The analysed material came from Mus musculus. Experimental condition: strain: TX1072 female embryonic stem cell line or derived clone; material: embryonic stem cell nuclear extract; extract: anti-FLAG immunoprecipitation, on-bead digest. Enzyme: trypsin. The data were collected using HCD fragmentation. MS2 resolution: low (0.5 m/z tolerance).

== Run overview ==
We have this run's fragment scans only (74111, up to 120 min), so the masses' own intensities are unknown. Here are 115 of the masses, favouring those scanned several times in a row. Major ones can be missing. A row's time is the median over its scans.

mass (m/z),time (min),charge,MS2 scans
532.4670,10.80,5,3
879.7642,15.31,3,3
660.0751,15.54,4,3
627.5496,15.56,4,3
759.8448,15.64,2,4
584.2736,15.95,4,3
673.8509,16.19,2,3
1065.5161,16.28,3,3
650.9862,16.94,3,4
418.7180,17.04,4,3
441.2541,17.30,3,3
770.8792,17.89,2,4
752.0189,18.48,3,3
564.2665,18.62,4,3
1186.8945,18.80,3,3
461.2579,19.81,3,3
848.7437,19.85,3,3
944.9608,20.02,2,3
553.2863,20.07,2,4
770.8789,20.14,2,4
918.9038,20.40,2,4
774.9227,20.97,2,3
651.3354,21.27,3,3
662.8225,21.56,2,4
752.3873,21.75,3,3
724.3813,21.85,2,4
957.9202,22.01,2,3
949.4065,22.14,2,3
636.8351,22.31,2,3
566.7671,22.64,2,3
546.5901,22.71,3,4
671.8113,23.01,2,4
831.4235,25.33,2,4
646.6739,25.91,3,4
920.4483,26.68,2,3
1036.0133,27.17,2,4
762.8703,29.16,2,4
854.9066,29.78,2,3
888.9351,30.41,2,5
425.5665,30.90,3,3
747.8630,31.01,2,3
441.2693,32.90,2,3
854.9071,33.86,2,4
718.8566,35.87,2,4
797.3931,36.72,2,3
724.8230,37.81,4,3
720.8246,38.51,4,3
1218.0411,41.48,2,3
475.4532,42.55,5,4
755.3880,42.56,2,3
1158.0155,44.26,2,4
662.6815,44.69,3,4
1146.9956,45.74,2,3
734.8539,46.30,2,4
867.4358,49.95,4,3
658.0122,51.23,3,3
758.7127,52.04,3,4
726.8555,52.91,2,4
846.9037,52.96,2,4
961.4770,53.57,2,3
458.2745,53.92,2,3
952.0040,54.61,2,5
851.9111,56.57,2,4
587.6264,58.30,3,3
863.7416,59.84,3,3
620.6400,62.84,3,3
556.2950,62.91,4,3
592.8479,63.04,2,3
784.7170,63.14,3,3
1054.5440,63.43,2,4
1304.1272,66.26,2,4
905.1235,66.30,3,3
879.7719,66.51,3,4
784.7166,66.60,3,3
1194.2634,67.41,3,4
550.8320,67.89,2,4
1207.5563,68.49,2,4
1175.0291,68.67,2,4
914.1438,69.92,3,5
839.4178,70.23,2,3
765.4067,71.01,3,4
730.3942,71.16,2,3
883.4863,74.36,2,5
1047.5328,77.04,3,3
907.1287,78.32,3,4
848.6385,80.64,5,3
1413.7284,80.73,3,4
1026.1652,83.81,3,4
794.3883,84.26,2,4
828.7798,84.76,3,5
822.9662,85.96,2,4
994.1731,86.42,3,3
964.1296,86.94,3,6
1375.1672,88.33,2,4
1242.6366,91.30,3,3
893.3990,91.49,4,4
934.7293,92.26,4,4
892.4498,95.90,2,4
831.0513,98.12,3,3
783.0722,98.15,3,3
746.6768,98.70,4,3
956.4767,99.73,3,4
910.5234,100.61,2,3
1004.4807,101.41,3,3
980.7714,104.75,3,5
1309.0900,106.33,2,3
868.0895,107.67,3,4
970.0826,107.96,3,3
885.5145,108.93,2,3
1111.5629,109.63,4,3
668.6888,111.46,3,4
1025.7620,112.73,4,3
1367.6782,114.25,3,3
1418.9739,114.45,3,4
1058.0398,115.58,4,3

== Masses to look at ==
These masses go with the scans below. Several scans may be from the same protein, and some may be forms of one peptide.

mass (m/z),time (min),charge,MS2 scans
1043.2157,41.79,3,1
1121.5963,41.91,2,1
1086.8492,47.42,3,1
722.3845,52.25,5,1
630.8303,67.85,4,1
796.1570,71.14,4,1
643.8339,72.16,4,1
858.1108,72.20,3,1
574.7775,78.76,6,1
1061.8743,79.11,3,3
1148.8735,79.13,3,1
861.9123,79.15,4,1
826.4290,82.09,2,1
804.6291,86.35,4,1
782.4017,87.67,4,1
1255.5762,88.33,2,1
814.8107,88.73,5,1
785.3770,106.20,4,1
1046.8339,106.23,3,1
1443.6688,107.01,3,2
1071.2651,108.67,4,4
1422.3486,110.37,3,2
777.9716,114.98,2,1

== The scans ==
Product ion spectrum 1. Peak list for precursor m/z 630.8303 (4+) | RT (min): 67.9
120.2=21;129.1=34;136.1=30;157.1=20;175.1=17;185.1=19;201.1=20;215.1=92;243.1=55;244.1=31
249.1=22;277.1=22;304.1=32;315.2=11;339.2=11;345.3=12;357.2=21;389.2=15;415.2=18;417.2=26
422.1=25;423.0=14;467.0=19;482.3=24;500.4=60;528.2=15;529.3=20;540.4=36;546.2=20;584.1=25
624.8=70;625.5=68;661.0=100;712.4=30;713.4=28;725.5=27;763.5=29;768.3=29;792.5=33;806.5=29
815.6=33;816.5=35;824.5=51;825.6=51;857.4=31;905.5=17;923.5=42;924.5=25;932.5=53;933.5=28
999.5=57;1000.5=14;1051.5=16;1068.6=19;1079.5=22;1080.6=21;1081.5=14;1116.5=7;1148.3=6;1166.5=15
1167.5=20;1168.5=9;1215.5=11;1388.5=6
Annotated peaks: 175.1: y1+; 345.3: y3+; 482.3: y4+; 712.4: y6+; 932.5: y8+; 467.0: y8++; 1079.5: y9+; 540.4: y9++; 1166.5: y10+; 422.1: y11+++; 661.0: y12++; 725.5: y13++; 201.1: b2+; 824.5: b8+; 923.5: b9+; 157.1: y1-H2O+; 806.5: b8-H2O+; 905.5: b9-H2O+; 120.2: Imm-F; 136.1: Imm-Y; 924.5: b9+ M+1; 933.5: y8+ M+1
Call: EALKLPTAVFEGPSFGYTEHAVR as its M+1 isotope - very high
From: Dystrobrevin beta (Dtnb, O70585)

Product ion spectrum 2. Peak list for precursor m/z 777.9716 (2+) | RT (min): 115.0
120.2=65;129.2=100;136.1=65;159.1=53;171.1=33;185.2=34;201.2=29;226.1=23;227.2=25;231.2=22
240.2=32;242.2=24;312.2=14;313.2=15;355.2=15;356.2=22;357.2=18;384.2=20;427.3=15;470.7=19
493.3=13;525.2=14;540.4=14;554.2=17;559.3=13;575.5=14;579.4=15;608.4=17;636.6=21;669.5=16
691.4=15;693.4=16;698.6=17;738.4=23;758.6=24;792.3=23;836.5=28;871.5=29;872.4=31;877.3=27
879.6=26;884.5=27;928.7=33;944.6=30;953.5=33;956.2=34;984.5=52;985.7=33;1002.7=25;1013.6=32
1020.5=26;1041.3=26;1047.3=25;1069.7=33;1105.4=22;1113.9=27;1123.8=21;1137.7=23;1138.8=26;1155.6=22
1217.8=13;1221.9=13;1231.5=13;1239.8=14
Annotated peaks: none made
Call: not identified

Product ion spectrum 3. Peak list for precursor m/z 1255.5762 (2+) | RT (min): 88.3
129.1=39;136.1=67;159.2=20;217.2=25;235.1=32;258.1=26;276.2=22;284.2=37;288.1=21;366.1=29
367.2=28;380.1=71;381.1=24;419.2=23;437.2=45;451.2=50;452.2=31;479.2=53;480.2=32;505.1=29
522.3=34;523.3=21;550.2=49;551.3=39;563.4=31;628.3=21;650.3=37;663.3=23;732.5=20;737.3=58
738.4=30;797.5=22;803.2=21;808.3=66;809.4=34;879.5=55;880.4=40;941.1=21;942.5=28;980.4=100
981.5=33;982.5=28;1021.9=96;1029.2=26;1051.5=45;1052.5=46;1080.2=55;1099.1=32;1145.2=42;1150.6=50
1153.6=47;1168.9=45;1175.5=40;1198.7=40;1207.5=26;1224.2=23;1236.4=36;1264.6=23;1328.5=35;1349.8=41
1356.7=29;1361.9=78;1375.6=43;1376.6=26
Annotated peaks: 276.2: y2+; 563.4: y5+; 650.3: y6+; 737.3: y7+; 808.3: y8+; 879.5: y9+; 980.4: y10+; 1051.5: y11+; 1198.7: y12+; 217.2: b2+; 380.1: b3+; 479.2: b4+; 550.2: b5+; 663.3: b6+; 129.1: y1-H2O+; 258.1: y2-H2O+; 136.1: Imm-Y; 381.1: b3+ M+1; 738.4: y7+ M+1; 809.4: y8+ M+1; 880.4: y9+ M+1; 981.5: y10+ M+1
Call: LCYVALDFEQEM[Oxidation]ATAASSSSLEK as its M+1 isotope - high
From: Actin, cytoplasmic 1 (Actb, P60710) (or a close relative)

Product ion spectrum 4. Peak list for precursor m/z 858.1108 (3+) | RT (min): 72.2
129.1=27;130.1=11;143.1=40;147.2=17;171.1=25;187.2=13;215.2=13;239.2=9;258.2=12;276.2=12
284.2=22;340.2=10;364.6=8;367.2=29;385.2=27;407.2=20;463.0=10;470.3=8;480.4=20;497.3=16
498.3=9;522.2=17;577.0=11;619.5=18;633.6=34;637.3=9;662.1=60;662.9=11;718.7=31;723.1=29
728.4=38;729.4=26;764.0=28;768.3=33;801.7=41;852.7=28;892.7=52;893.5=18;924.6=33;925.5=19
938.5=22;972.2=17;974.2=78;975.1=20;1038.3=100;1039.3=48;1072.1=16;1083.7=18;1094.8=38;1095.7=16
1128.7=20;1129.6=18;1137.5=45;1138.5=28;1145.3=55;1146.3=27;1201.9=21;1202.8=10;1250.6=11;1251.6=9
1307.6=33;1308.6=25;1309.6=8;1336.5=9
Annotated peaks: 147.2: y1+; 276.2: y2+; 407.2: y3+; 522.2: y4+; 637.3: y5+; 1038.3: y8+; 1137.5: y9+; 1250.6: y10+; 1307.6: y11+; 723.1: y12++; 892.7: y15++; 974.2: y16++; 1094.8: y18++; 1145.3: y19++; 764.0: y19+++; 1201.9: y20++; 801.7: y20+++; 171.1: b2+; 284.2: b3+; 385.2: b4+; 1128.7: b10+; 633.6: b11++; 662.1: b12++; 718.7: b13++; 768.3: b14++; 1083.7: b19++; 129.1: y1-H2O+; 258.2: y2-H2O+; 367.2: b4-H2O+; 480.4: b5-H2O+; 143.1: a2+; 470.3: a5+; 1039.3: y8+ M+1; 1138.5: y9+ M+1; 1251.6: y10+ M+1; 1308.6: y11+ M+1
Call: GILTLKYPIEHGIVTNWDDMEK - very high
From: Actin, cytoplasmic 1 (Actb, P60710) (or a close relative)

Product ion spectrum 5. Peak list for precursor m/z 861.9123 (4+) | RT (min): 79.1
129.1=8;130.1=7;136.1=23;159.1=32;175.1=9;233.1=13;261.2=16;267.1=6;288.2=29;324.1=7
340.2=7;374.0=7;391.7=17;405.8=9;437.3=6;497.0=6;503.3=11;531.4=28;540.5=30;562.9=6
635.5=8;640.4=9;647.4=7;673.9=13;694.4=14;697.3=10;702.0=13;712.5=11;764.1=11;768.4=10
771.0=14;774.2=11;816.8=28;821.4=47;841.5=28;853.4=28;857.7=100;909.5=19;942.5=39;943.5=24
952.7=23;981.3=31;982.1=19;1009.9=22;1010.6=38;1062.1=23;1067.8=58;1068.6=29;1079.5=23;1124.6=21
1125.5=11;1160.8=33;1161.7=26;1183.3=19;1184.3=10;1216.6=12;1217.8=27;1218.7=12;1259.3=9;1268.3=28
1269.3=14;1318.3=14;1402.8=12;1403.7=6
Annotated peaks: 175.1: y1+; 288.2: y2+; 531.4: y4+; 694.4: y5+; 841.5: y6+; 942.5: y7+; 1079.5: y8+; 540.5: y8++; 1216.6: y9+; 702.0: y10++; 952.7: y14++; 635.5: y14+++; 673.9: y15+++; 1067.8: y16++; 1160.8: y17++; 774.2: y17+++; 1217.8: y18++; 1268.3: y19++; 981.3: y23+++; 1062.1: y25+++; 261.2: b2+; 374.0: b3+; 503.3: b4+; 640.4: b5+; 697.3: b6+; 405.8: b7++; 909.5: b8+; 1124.6: b10+; 562.9: b10++; 771.0: b13++; 1183.3: b19++; 1259.3: y19-H2O++; 340.2: b6-H2O++; 233.1: a2+; 1009.9: y15++ or b24+++; 1402.8: y22++ or y10+; 136.1: Imm-Y; 159.1: Imm-W; 943.5: y7+ M+1; 1125.5: b10+ M+1
Call: YPIEHGIVTNWDDMEKIWHHTFYNELR as its M+1 isotope - high
From: Actin, cytoplasmic 1 (Actb, P60710) (or a close relative)

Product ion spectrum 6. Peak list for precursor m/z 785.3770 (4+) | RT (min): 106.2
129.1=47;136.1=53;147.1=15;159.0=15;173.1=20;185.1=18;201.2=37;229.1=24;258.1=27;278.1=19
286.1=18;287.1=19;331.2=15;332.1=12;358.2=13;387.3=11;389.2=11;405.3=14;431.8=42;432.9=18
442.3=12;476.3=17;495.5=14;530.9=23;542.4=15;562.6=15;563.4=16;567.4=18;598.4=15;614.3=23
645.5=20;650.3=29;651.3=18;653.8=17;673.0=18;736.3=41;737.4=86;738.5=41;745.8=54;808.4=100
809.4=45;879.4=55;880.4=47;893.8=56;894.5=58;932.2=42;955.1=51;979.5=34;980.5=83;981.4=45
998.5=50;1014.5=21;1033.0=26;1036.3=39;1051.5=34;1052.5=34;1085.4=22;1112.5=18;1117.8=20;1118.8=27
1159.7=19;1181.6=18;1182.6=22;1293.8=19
Annotated peaks: 147.1: y1+; 389.2: y3+; 476.3: y4+; 563.4: y5+; 650.3: y6+; 737.4: y7+; 808.4: y8+; 879.4: y9+; 980.5: y10+; 1051.5: y11+; 1182.6: y12+; 229.1: b2+; 614.3: b5+; 431.8: b7++; 598.4: b10++; 567.4: b14+++; 955.1: b26+++; 998.5: b27+++; 129.1: y1-H2O+; 258.1: y2-H2O+; 201.2: a2+; 136.1: Imm-Y; 738.5: y7+ M+1; 809.4: y8+ M+1; 981.4: y10+ M+1
Call: DIKEKLC[Dioxidation]YVALDFEQEMATAASSSSLEK - high
From: Actin, cytoplasmic 1 (Actb, P60710) (or a close relative)

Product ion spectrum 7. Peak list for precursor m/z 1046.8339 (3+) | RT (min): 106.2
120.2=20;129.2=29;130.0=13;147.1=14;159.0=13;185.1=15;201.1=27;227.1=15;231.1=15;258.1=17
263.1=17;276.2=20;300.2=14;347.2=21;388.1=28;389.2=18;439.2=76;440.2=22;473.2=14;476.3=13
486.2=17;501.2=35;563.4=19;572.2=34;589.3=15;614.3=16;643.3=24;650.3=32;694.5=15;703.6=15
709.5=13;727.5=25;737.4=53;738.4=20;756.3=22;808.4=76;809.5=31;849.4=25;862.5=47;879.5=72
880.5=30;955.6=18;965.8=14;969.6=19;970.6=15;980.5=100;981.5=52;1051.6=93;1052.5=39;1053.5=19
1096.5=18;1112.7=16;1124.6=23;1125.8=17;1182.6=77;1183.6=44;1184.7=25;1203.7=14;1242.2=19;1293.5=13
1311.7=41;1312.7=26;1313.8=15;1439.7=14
The same neutral mass as scan 6, in a different charge state and at about the same time. The peaks in common include scan 6's y5+, y6+, y7+, y8+, y9+, y10+, y11+ and y12+.
Annotated peaks: 147.1: y1+; 276.2: y2+; 476.3: y4+; 563.4: y5+; 650.3: y6+; 737.4: y7+; 808.4: y8+; 879.5: y9+; 980.5: y10+; 1051.6: y11+; 1182.6: y12+; 1311.7: y13+; 1439.7: y14+; 486.2: b4+; 614.3: b5+; 727.5: b6+; 862.5: b7+; 1124.6: b9+; 129.2: y1-H2O+; 258.1: y2-H2O+; 849.4: y16-H2O++; 709.5: b6-H2O+; 201.1: a2+; 120.2: Imm-F; 738.4: y7+ M+1; 809.5: y8+ M+1; 880.5: y9+ M+1; 981.5: y10+ M+1; 1052.5: y11+ M+1; 1125.8: b9+ M+1; 1183.6: y12+ M+1; 1312.7: y13+ M+1
Call: DIKEKLC[Dioxidation]YVALDFEQEMATAASSSSLEK - high
From: Actin, cytoplasmic 1 (Actb, P60710) (or a close relative)

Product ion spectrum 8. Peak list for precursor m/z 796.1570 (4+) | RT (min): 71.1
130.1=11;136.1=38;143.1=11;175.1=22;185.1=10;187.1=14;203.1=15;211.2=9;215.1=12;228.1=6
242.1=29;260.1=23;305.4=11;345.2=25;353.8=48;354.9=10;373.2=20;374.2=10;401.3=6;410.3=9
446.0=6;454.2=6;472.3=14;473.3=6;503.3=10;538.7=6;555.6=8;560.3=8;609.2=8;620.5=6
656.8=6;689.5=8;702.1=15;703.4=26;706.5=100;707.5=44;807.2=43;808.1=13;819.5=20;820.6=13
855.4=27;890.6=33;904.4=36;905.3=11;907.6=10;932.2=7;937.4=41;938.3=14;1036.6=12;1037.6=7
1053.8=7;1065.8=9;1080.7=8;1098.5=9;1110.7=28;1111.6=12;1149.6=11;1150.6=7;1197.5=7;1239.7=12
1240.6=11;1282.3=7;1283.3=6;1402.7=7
Annotated peaks: 175.1: y1+; 401.3: y3+; 305.4: y5++; 706.5: y6+; 353.8: y6++; 819.5: y7+; 410.3: y7++; 890.6: y8+; 446.0: y8++; 1053.8: y9+; 1110.7: y10+; 1239.7: y11+; 620.5: y11++; 1402.7: y12+; 702.1: y12++; 807.2: y14++; 1282.3: y24++; 855.4: y24+++; 937.4: y26+++; 203.1: b2+; 260.1: b3+; 373.2: b4+; 187.1: b4++; 689.5: y6-NH3+; 185.1: b2-H2O+; 242.1: b3-H2O+; 345.2: a4+; 472.3: y4+ or b5+; 904.4: y25+++ or b26+++; 1036.6: b20++ or y9-NH3+; 136.1: Imm-Y; 707.5: y6+ M+1; 820.6: y7+ M+1; 1111.6: y10+ M+1; 1240.6: y11+ M+1
Call: TTGIVM[Oxidation]D[Dehydrated]SGDGVTHTVPIYEGYALPHAILR - very low; TTGIVM[Oxidation]DSGD[Dehydrated]GVTHTVPIYEGYALPHAILR - very low; TTGIVM[Oxidation]DS[Dehydrated]GDGVTHTVPIYEGYALPHAILR - very low; TTGIVM[Oxidation]DSGDGVT[Dehydrated]HTVPIYEGYALPHAILR - very low
Same sequence; the site is what is uncertain.
From: Actin, cytoplasmic 1 (Actb, P60710) (or a close relative), if the peptide is right

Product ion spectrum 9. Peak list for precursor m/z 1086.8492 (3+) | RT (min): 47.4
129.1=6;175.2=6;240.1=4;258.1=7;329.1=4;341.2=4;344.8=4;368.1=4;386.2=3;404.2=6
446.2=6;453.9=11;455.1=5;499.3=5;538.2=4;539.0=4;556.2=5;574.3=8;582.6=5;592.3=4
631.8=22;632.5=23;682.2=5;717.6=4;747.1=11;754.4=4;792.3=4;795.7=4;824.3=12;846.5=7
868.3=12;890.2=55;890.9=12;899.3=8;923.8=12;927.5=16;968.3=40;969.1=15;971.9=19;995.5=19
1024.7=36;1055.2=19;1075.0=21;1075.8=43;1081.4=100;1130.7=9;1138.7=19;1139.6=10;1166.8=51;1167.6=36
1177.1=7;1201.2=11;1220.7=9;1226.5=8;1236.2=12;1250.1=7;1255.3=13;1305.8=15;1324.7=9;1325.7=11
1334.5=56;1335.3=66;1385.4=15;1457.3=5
Annotated peaks: 175.2: y1+; 344.8: y6++; 453.9: y8++; 582.6: y10++; 631.8: y11++; 824.3: y16++; 868.3: y17++; 968.3: y19++; 1166.8: y23++; 1334.5: y26++; 890.2: y26+++; 923.8: y27+++; 995.5: y30+++; 1024.7: y31+++; 404.2: b5+; 592.3: b7+; 927.5: b10+; 1081.4: b12+; 1324.7: b14+; 1177.1: b25++; 258.1: b3-H2O+; 329.1: b4-H2O+; 386.2: b5-H2O+; 574.3: b7-H2O+
Call: STSAGSTPTHGPQDSLSGVGGDVQEAFAQGTRR - high
From: Dystrobrevin beta (Dtnb, O70585)

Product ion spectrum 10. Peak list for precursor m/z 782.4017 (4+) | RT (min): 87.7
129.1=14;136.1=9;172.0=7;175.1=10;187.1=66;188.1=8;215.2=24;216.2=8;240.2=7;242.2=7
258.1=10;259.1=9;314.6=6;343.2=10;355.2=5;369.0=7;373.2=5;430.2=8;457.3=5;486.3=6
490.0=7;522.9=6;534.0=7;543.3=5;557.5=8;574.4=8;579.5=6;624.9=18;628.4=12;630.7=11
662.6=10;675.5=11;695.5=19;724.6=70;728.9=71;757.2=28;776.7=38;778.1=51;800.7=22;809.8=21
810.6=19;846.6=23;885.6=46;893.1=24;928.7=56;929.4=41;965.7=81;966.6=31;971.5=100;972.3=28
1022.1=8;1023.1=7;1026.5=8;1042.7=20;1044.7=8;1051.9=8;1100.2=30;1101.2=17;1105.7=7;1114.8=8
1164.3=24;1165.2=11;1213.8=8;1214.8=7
Annotated peaks: 175.1: y1+; 490.0: y7++; 675.5: y10++; 800.7: y12++; 893.1: y14++; 624.9: y15+++; 695.5: y17+++; 1100.2: y18++; 1164.3: y19++; 776.7: y19+++; 1213.8: y20++; 809.8: y20+++; 885.6: y22+++; 928.7: y23+++; 971.5: y24+++; 215.2: b2+; 343.2: b3+; 187.1: a2+; 662.6: y16+++ or b12-H2O++; 1042.7: y17++ or b9+
Call: TLQEDLVKDVLSNAHIQNELEREFER as its M+1 isotope - moderate
From: DNA-directed RNA polymerase II subunit RPB1 (Polr2a, P08775), if the peptide is right

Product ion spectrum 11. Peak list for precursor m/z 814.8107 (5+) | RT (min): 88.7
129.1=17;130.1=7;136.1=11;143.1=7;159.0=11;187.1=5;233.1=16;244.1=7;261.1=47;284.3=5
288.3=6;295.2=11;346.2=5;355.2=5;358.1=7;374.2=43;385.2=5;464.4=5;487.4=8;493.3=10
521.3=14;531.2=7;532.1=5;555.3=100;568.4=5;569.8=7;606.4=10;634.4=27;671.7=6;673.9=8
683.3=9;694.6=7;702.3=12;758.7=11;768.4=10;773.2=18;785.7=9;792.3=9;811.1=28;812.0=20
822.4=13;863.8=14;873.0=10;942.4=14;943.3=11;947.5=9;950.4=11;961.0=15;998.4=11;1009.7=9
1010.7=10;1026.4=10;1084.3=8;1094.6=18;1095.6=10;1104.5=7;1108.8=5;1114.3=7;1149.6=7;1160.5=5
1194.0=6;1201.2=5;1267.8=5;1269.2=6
Annotated peaks: 288.3: y2+; 531.2: y4+; 942.4: y7+; 758.7: y11++; 822.4: y12++; 1160.5: y17++; 1094.6: y26+++; 284.3: b3+; 385.2: b4+; 1026.4: b18++; 1084.3: b19++; 1149.6: b20++; 143.1: a2+; 136.1: Imm-Y; 159.0: Imm-W; 943.3: y7+ M+1
Call: GILTLKYPIEHGIVTN[Deamidated]WDDMEKIWHHTFYNELR - low
From: Actin, cytoplasmic 1 (Actb, P60710) (or a close relative), if the peptide is right

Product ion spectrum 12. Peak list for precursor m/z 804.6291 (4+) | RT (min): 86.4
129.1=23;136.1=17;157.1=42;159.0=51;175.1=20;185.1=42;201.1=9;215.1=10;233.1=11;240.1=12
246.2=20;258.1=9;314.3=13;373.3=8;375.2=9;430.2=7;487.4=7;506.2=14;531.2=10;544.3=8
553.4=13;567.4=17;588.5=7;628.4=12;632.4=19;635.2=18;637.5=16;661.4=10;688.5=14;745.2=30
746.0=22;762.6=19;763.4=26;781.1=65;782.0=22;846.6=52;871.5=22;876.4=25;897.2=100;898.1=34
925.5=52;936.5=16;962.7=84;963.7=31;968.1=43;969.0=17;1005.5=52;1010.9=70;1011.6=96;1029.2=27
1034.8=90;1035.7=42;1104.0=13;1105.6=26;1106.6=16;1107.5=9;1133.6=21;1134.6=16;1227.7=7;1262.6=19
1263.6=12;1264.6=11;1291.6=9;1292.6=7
Annotated peaks: 175.1: y1+; 246.2: y2+; 375.2: y3+; 506.2: y4+; 635.2: y5+; 763.4: y6+; 876.4: y7+; 1005.5: y8+; 1133.6: y9+; 567.4: y9++; 1262.6: y10+; 688.5: y11++; 781.1: y13++; 846.6: y14++; 897.2: y15++; 962.7: y16++; 1227.7: y20++; 925.5: y22+++; 1010.9: y24+++; 1034.8: y25+++; 185.1: b2+; 314.3: b3+; 553.4: b9++; 1291.6: b10+; 762.6: b12++; 544.3: b9-H2O++; 157.1: a2+ or y1-H2O+; 968.1: y23+++ or b16-H2O++; 1105.6: b9+ or b18++; 136.1: Imm-Y; 159.0: Imm-W; 1134.6: y9+ M+1; 1263.6: y10+ M+1; 1292.6: b10+ M+1
Call: LAEQYREQSWMTMANLEKELQEMEAR as its M+1 isotope - moderate
From: DnaJ homolog subfamily C member 21 (Dnajc21, E9Q8D0), if the peptide is right

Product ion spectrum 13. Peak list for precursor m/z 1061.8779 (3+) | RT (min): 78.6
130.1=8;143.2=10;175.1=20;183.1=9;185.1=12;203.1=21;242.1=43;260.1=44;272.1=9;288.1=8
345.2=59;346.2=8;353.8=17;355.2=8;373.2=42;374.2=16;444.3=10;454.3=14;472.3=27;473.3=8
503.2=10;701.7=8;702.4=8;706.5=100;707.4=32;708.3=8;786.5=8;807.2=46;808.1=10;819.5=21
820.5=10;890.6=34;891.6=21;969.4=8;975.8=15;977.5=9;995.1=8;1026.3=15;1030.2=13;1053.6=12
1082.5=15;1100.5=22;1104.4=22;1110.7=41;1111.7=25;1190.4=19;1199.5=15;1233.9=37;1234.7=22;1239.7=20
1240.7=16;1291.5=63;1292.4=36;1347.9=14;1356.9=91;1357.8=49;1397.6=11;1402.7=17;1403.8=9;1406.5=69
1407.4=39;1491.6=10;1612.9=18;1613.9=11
Annotated peaks: 175.1: y1+; 288.1: y2+; 706.5: y6+; 353.8: y6++; 819.5: y7+; 890.6: y8+; 1053.6: y9+; 1110.7: y10+; 1239.7: y11+; 1402.7: y12+; 1612.9: y14+; 807.2: y14++; 1026.3: y18++; 1104.4: y20++; 1190.4: y22++; 1233.9: y23++; 1291.5: y24++; 1406.5: y26++; 1491.6: y28++; 203.1: b2+; 260.1: b3+; 373.2: b4+; 977.5: b10+; 786.5: b16++; 185.1: b2-H2O+; 242.1: b3-H2O+; 355.2: b4-H2O+; 345.2: a4+; 444.3: a5+; 454.3: b5-H2O+ or y4-H2O+; 472.3: y4+ or b5+; 975.8: y17++ or y27+++; 1356.9: y25++ or b26++; 707.4: y6+ M+1; 820.5: y7+ M+1; 1111.7: y10+ M+1; 1240.7: y11+ M+1; 1403.8: y12+ M+1; 1613.9: y14+ M+1
Call: TTGIVMDSGDGVTHTVPIYEGYALPHAILR - very high
From: Actin, cytoplasmic 1 (Actb, P60710) (or a close relative)

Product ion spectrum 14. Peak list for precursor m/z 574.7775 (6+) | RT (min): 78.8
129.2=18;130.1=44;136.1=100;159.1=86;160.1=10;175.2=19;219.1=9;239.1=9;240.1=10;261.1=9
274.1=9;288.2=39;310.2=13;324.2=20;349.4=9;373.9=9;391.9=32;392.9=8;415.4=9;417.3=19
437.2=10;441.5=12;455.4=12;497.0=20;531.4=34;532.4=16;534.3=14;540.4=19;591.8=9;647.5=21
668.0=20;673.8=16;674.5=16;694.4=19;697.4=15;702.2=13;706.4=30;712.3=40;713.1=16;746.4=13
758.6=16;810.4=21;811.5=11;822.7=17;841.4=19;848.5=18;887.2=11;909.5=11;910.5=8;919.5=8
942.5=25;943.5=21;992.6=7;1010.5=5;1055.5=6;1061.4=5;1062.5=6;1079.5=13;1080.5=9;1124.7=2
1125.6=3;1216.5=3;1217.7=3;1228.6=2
Annotated peaks: 175.2: y1+; 288.2: y2+; 417.3: y3+; 531.4: y4+; 694.4: y5+; 841.4: y6+; 942.5: y7+; 1079.5: y8+; 540.4: y8++; 1216.5: y9+; 702.2: y10++; 758.6: y11++; 822.7: y12++; 887.2: y13++; 591.8: y13+++; 673.8: y15+++; 712.3: y16+++; 1217.7: y18++; 261.1: b2+; 697.4: b6+; 349.4: b6++; 810.4: b7+; 909.5: b8+; 455.4: b8++; 1124.7: b10+; 1062.5: y8-NH3+; 992.6: b9-H2O+; 136.1: Imm-Y; 159.1: Imm-W; 532.4: y4+ M+1; 811.5: b7+ M+1; 910.5: b8+ M+1; 1080.5: y8+ M+1
Call: YPIEHGIVTNWDDMEKIWHHTFYNELR - very high
From: Actin, cytoplasmic 1 (Actb, P60710) (or a close relative)

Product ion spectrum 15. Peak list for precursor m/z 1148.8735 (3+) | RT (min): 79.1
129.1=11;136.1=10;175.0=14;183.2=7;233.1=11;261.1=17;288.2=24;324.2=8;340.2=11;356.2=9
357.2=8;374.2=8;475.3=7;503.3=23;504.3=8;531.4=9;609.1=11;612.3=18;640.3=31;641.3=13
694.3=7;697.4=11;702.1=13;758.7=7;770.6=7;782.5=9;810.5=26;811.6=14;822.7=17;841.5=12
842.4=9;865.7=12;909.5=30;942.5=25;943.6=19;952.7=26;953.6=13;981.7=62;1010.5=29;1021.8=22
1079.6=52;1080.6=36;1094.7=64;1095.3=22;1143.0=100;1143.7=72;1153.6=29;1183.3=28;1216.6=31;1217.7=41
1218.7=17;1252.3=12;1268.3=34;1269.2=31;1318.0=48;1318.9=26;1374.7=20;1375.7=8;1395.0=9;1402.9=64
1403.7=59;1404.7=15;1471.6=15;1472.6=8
Annotated peaks: none made
Call: no confident match

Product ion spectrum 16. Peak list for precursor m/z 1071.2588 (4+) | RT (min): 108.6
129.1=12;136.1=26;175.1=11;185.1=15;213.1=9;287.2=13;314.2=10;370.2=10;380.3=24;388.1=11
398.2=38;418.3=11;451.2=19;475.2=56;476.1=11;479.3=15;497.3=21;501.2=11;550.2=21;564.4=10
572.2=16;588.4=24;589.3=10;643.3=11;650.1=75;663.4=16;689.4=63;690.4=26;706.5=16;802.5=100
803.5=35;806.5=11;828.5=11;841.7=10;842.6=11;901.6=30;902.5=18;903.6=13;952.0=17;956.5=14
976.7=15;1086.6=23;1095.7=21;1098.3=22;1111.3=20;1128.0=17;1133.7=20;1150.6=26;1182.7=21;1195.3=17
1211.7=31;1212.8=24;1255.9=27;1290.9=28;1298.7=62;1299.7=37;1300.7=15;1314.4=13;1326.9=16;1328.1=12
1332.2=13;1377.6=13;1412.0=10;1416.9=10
Annotated peaks: 175.1: y1+; 418.3: y3+; 475.2: y4+; 588.4: y5+; 689.4: y6+; 802.5: y7+; 901.6: y8+; 1086.6: y10+; 1298.7: y12+; 650.1: y12++; 706.5: y13++; 1211.7: y22++; 1290.9: y24++; 380.3: b3+; 479.3: b4+; 550.2: b5+; 663.4: b6+; 287.2: y2-NH3+; 451.2: y8++ or a4+; 136.1: Imm-Y; 476.1: y4+ M+1; 589.3: y5+ M+1; 690.4: y6+ M+1; 803.5: y7+ M+1; 902.5: y8+ M+1; 1299.7: y12+ M+1
Call: LCYVALDFEQEM[Oxidation]ATAASSSSLEKSYELPDGQVITIGNER as its M+1 isotope - moderate; LCYVALDFEQ[Deamidated]EM[Oxidation]ATAASSSSLEKSYELPDGQVITIGNER - very low
From: Actin, cytoplasmic 1 (Actb, P60710) (or a close relative), if the peptide is right

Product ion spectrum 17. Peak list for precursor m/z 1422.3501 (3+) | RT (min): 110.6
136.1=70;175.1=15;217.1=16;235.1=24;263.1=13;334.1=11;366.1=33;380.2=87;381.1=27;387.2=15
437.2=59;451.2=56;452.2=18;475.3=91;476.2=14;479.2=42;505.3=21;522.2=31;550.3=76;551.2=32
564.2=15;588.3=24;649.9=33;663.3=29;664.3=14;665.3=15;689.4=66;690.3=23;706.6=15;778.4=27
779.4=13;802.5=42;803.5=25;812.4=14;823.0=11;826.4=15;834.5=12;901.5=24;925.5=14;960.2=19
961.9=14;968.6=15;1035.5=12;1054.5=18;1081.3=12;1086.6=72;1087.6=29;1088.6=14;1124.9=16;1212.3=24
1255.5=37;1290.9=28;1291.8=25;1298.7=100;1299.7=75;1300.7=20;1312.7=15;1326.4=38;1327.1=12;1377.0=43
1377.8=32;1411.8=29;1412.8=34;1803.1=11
Annotated peaks: 175.1: y1+; 475.3: y4+; 588.3: y5+; 689.4: y6+; 802.5: y7+; 901.5: y8+; 1086.6: y10+; 1298.7: y12+; 649.9: y12++; 1411.8: y13+; 706.6: y13++; 960.2: y17++; 1081.3: y19++; 1124.9: y20++; 1255.5: y23++; 1290.9: y24++; 1326.4: y25++; 1377.0: y26++; 217.1: b2+; 380.2: b3+; 479.2: b4+; 550.3: b5+; 663.3: b6+; 778.4: b7+; 925.5: b8+; 1054.5: b9+; 522.2: a5+; 451.2: y8++ or a4+; 136.1: Imm-Y; 381.1: b3+ M+1; 476.2: y4+ M+1; 551.2: b5+ M+1; 664.3: b6+ M+1; 690.3: y6+ M+1; 779.4: b7+ M+1; 803.5: y7+ M+1; 1087.6: y10+ M+1; 1299.7: y12+ M+1
Call: LCYVALDFEQEMATAASSSSLEKSYELPDGQVITIGNER - very high
From: Actin, cytoplasmic 1 (Actb, P60710) (or a close relative)

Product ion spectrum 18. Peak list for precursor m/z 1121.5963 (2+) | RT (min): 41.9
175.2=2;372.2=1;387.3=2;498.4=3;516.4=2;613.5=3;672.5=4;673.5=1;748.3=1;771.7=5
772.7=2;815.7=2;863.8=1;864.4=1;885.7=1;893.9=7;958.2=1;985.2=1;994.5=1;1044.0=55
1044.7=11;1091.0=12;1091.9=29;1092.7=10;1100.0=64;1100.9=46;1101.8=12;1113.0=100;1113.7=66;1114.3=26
Annotated peaks: 175.2: y1+; 387.3: y3+; 516.4: y4+; 672.5: y5+; 613.5: b5+; 498.4: y4-H2O+; 1113.0: prec-H2O++; 673.5: y5+ M+1
Call: ILTERGYSFTTTAEREIVR - high
From: Actin, cytoplasmic 1 (Actb, P60710) (or a close relative)

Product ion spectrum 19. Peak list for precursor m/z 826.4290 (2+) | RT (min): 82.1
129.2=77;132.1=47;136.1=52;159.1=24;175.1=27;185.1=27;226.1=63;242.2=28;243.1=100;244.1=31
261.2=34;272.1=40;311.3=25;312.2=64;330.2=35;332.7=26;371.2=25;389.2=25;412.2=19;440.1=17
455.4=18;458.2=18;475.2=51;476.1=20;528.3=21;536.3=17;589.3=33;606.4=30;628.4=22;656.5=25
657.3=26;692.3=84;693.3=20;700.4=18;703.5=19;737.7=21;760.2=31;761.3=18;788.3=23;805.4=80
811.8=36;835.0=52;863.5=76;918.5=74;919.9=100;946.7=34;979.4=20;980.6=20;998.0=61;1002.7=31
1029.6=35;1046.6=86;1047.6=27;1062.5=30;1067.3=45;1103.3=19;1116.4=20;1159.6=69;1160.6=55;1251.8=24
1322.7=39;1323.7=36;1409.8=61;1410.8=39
Annotated peaks: 261.2: y2+; 389.2: y3+; 692.3: y6+; 805.4: y7+; 918.5: y8+; 1046.6: y9+; 1159.6: y10+; 1322.7: y11+; 1409.8: y12+; 243.1: b2+; 330.2: b3+; 606.4: b5+; 129.2: y1-H2O+; 371.2: y3-H2O+; 226.1: b2-NH3+; 312.2: b3-H2O+; 475.2: b4-H2O+; 589.3: y5+ or b5-NH3+; 136.1: Imm-Y; 693.3: y6+ M+1; 1047.6: y9+ M+1; 1160.6: y10+ M+1; 1323.7: y11+ M+1; 1410.8: y12+ M+1
Call: NQSYLQLLCSLQNK - very high
From: Outer kinetochore KNL1 complex subunit ZWINT (Zwint, Q9CQU5)

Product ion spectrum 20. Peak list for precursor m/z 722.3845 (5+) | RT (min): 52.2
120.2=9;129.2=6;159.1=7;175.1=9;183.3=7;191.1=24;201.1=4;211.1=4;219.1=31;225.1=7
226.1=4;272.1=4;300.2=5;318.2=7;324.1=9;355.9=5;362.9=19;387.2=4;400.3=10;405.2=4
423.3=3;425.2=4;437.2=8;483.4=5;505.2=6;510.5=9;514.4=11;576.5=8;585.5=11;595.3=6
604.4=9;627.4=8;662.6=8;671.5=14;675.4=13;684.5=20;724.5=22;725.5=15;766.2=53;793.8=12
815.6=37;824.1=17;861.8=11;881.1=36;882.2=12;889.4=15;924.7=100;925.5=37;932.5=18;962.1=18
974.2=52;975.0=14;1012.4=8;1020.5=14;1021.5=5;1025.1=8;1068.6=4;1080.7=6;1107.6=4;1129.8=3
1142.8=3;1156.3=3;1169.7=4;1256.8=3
Annotated peaks: 175.1: y1+; 400.3: y3+; 514.4: y4+; 627.4: y5+; 724.5: y6+; 362.9: y6++; 924.7: y8+; 300.2: b2+; 437.2: b3+; 219.1: b3++; 675.4: b5+; 1080.7: b17++; 824.1: b20+++; 861.8: b21+++; 1169.7: b19-H2O++; 272.1: a2+; 671.5: b10++ or y18+++; 120.2: Imm-F; 159.1: Imm-W; 925.5: y8+ M+1
Call: IWHHTFYNELRVAPEEHPVLLTEAPLNPKR as its M+1 isotope - moderate; IWHHTFYN[Deamidated]ELRVAPEEHPVLLTEAPLNPKR - very low
A deamidated peptide is hard to tell from a heavier isotope of the unmodified one.
From: a variant or close relative of Actin, cytoplasmic 1 (Actb, P60710)

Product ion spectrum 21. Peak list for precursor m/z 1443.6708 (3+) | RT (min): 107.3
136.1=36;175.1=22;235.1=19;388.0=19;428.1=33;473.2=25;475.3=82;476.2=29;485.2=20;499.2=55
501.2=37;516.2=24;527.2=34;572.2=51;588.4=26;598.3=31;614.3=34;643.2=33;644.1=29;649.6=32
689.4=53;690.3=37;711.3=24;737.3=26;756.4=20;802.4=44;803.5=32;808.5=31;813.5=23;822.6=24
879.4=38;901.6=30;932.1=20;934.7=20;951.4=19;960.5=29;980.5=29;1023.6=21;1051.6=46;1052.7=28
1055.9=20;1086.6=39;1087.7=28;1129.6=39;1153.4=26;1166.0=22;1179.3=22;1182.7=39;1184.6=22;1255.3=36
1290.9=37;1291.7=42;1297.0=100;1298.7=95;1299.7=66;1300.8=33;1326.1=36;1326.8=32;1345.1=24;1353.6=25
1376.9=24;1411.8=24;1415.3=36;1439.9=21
Annotated peaks: 175.1: y1+; 475.3: y4+; 588.4: y5+; 689.4: y6+; 802.4: y7+; 901.6: y8+; 1086.6: y10+; 1298.7: y12+; 1411.8: y13+; 1255.3: y23++; 1290.9: y24++; 1326.1: y25++; 1376.9: y26++; 428.1: b3+; 527.2: b4+; 598.3: b5+; 711.3: b6+; 1184.6: y11-NH3+; 136.1: Imm-Y; 476.2: y4+ M+1; 1087.7: y10+ M+1; 1299.7: y12+ M+1
Call: LC[Trioxidation]YVALDFEQEM[Oxidation]ATAASSSSLEKSYELPDGQVITIGNER - low
From: Actin, cytoplasmic 1 (Actb, P60710) (or a close relative), if the peptide is right

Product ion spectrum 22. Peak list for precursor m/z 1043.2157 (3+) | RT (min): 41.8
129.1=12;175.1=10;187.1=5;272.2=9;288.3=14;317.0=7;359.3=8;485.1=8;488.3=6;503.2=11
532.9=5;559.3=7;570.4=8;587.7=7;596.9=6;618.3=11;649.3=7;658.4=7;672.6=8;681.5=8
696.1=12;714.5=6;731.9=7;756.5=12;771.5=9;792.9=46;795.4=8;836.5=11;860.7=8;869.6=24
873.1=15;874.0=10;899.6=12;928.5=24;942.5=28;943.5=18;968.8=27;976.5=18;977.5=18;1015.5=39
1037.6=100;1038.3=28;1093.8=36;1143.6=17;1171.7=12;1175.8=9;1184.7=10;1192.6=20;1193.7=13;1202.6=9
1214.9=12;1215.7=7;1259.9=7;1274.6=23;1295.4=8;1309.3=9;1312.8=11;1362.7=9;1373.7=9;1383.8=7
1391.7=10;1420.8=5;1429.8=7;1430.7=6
Annotated peaks: 175.1: y1+; 288.3: y2+; 488.3: y4+; 714.5: y6+; 942.5: y8+; 1184.7: y10+; 1312.8: y11+; 1383.8: y12+; 756.5: y13++; 869.6: y15++; 968.8: y17++; 1175.8: y21++; 1429.8: y25++; 649.3: b5+; 977.5: b8+; 532.9: b9++; 1192.6: b10+; 596.9: b10++; 696.1: b12++; 1093.8: b19++; 899.6: b16-H2O++; 1362.7: a12+; 873.1: b15++ or y23+++; 1037.6: prec-H2O+++; 943.5: y8+ M+1; 1193.7: b10+ M+1
Call: LRLEHEQASQPTPEKAQQNPMLLAELR - very high
From: Dystrobrevin beta (Dtnb, O70585)

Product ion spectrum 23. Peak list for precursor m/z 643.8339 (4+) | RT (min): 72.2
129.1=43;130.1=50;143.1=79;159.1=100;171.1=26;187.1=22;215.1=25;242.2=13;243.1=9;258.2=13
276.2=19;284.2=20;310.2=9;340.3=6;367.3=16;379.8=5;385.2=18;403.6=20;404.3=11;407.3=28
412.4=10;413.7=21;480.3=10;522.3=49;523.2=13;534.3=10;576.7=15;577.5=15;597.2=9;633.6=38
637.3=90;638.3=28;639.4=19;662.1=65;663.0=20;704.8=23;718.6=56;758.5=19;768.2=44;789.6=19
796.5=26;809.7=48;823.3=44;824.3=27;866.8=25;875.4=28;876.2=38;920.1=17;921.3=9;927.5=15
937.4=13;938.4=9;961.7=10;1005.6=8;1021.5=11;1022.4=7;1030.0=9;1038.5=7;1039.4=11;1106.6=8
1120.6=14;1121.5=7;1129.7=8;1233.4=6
Same neutral mass as scan 4, at another charge and at about the same time. Shared peaks include that scan's b12++, b13++, b14++, y2+, y3+, y4+, y5+ and y8+.
Annotated peaks: 276.2: y2+; 407.3: y3+; 522.3: y4+; 637.3: y5+; 823.3: y6+; 412.4: y6++; 937.4: y7+; 1038.5: y8+; 171.1: b2+; 284.2: b3+; 385.2: b4+; 789.6: b7+; 633.6: b11++; 662.1: b12++; 718.6: b13++; 768.2: b14++; 875.4: b16++; 129.1: y1-H2O+; 130.1: y1-NH3+; 258.2: y2-H2O+; 1021.5: y8-NH3+; 1233.4: y10-NH3+; 367.3: b4-H2O+; 480.3: b5-H2O+; 143.1: a2+; 809.7: b21+++ or b15-H2O++; 159.1: Imm-W; 523.2: y4+ M+1; 638.3: y5+ M+1; 824.3: y6+ M+1; 938.4: y7+ M+1; 1022.4: y8-NH3+ M+1
Call: GILTLKYPIEHGIVTNWDDMEK - very high
From: Actin, cytoplasmic 1 (Actb, P60710) (or a close relative)

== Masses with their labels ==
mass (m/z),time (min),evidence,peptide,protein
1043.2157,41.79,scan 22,LRLEHEQASQPTPEKAQQNPMLLAELR,Dtnb
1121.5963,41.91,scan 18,ILTERGYSFTTTAEREIVR,Actb (or a close relative)
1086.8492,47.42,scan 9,STSAGSTPTHGPQDSLSGVGGDVQEAFAQGTRR,Dtnb
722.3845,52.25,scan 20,IWHHTFYNELRVAPEEHPVLLTEAPLNPKR as its M+1 isotope (uncertain),a variant or close relative of Actb
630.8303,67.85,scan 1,EALKLPTAVFEGPSFGYTEHAVR as its M+1 isotope,Dtnb
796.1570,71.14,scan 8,TTGIVM[Oxidation]D[Dehydrated]SGDGVTHTVPIYEGYALPHAILR (only a guess),"Actb (or a close relative), if the peptide is right"
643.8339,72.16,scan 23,GILTLKYPIEHGIVTNWDDMEK,Actb (or a close relative)
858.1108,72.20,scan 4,GILTLKYPIEHGIVTNWDDMEK,Actb (or a close relative)
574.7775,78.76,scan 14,YPIEHGIVTNWDDMEKIWHHTFYNELR,Actb (or a close relative)
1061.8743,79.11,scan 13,TTGIVMDSGDGVTHTVPIYEGYALPHAILR,Actb (or a close relative)
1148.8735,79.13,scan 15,unknown,-
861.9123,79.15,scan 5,YPIEHGIVTNWDDMEKIWHHTFYNELR as its M+1 isotope,Actb (or a close relative)
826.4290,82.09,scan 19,NQSYLQLLCSLQNK,Zwint
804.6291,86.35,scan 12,LAEQYREQSWMTMANLEKELQEMEAR as its M+1 isotope (uncertain),"Dnajc21, if the peptide is right"
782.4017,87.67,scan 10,TLQEDLVKDVLSNAHIQNELEREFER as its M+1 isotope (uncertain),"Polr2a, if the peptide is right"
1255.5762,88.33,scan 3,LCYVALDFEQEM[Oxidation]ATAASSSSLEK as its M+1 isotope,Actb (or a close relative)
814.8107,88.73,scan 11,GILTLKYPIEHGIVTN[Deamidated]WDDMEKIWHHTFYNELR (uncertain),"Actb (or a close relative), if the peptide is right"
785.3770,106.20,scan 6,DIKEKLC[Dioxidation]YVALDFEQEMATAASSSSLEK,Actb (or a close relative)
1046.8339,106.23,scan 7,DIKEKLC[Dioxidation]YVALDFEQEMATAASSSSLEK,Actb (or a close relative)
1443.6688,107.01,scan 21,LC[Trioxidation]YVALDFEQEM[Oxidation]ATAASSSSLEKSYELPDGQVITIGNER (only a guess),"Actb (or a close relative), if the peptide is right"
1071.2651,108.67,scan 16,LCYVALDFEQEM[Oxidation]ATAASSSSLEKSYELPDGQVITIGNER as its M+1 isotope (uncertain),"Actb (or a close relative), if the peptide is right"
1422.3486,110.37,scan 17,LCYVALDFEQEMATAASSSSLEKSYELPDGQVITIGNER,Actb (or a close relative)
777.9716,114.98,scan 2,unknown,-

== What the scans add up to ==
- Scans 1, 9 and 22: 3 peptides of Dystrobrevin beta (Dtnb, O70585). These scans cover residues 173-195, 457-483 and 543-575 of its 659 residues.
- Scans 3, 4, 5, 6, 7, 13, 14, 17, 18, 20 and 23: 8 peptides of Actin, cytoplasmic 1 (Actb, P60710) or of its close relatives. Scans 8, 11, 16 and 21 may belong here too.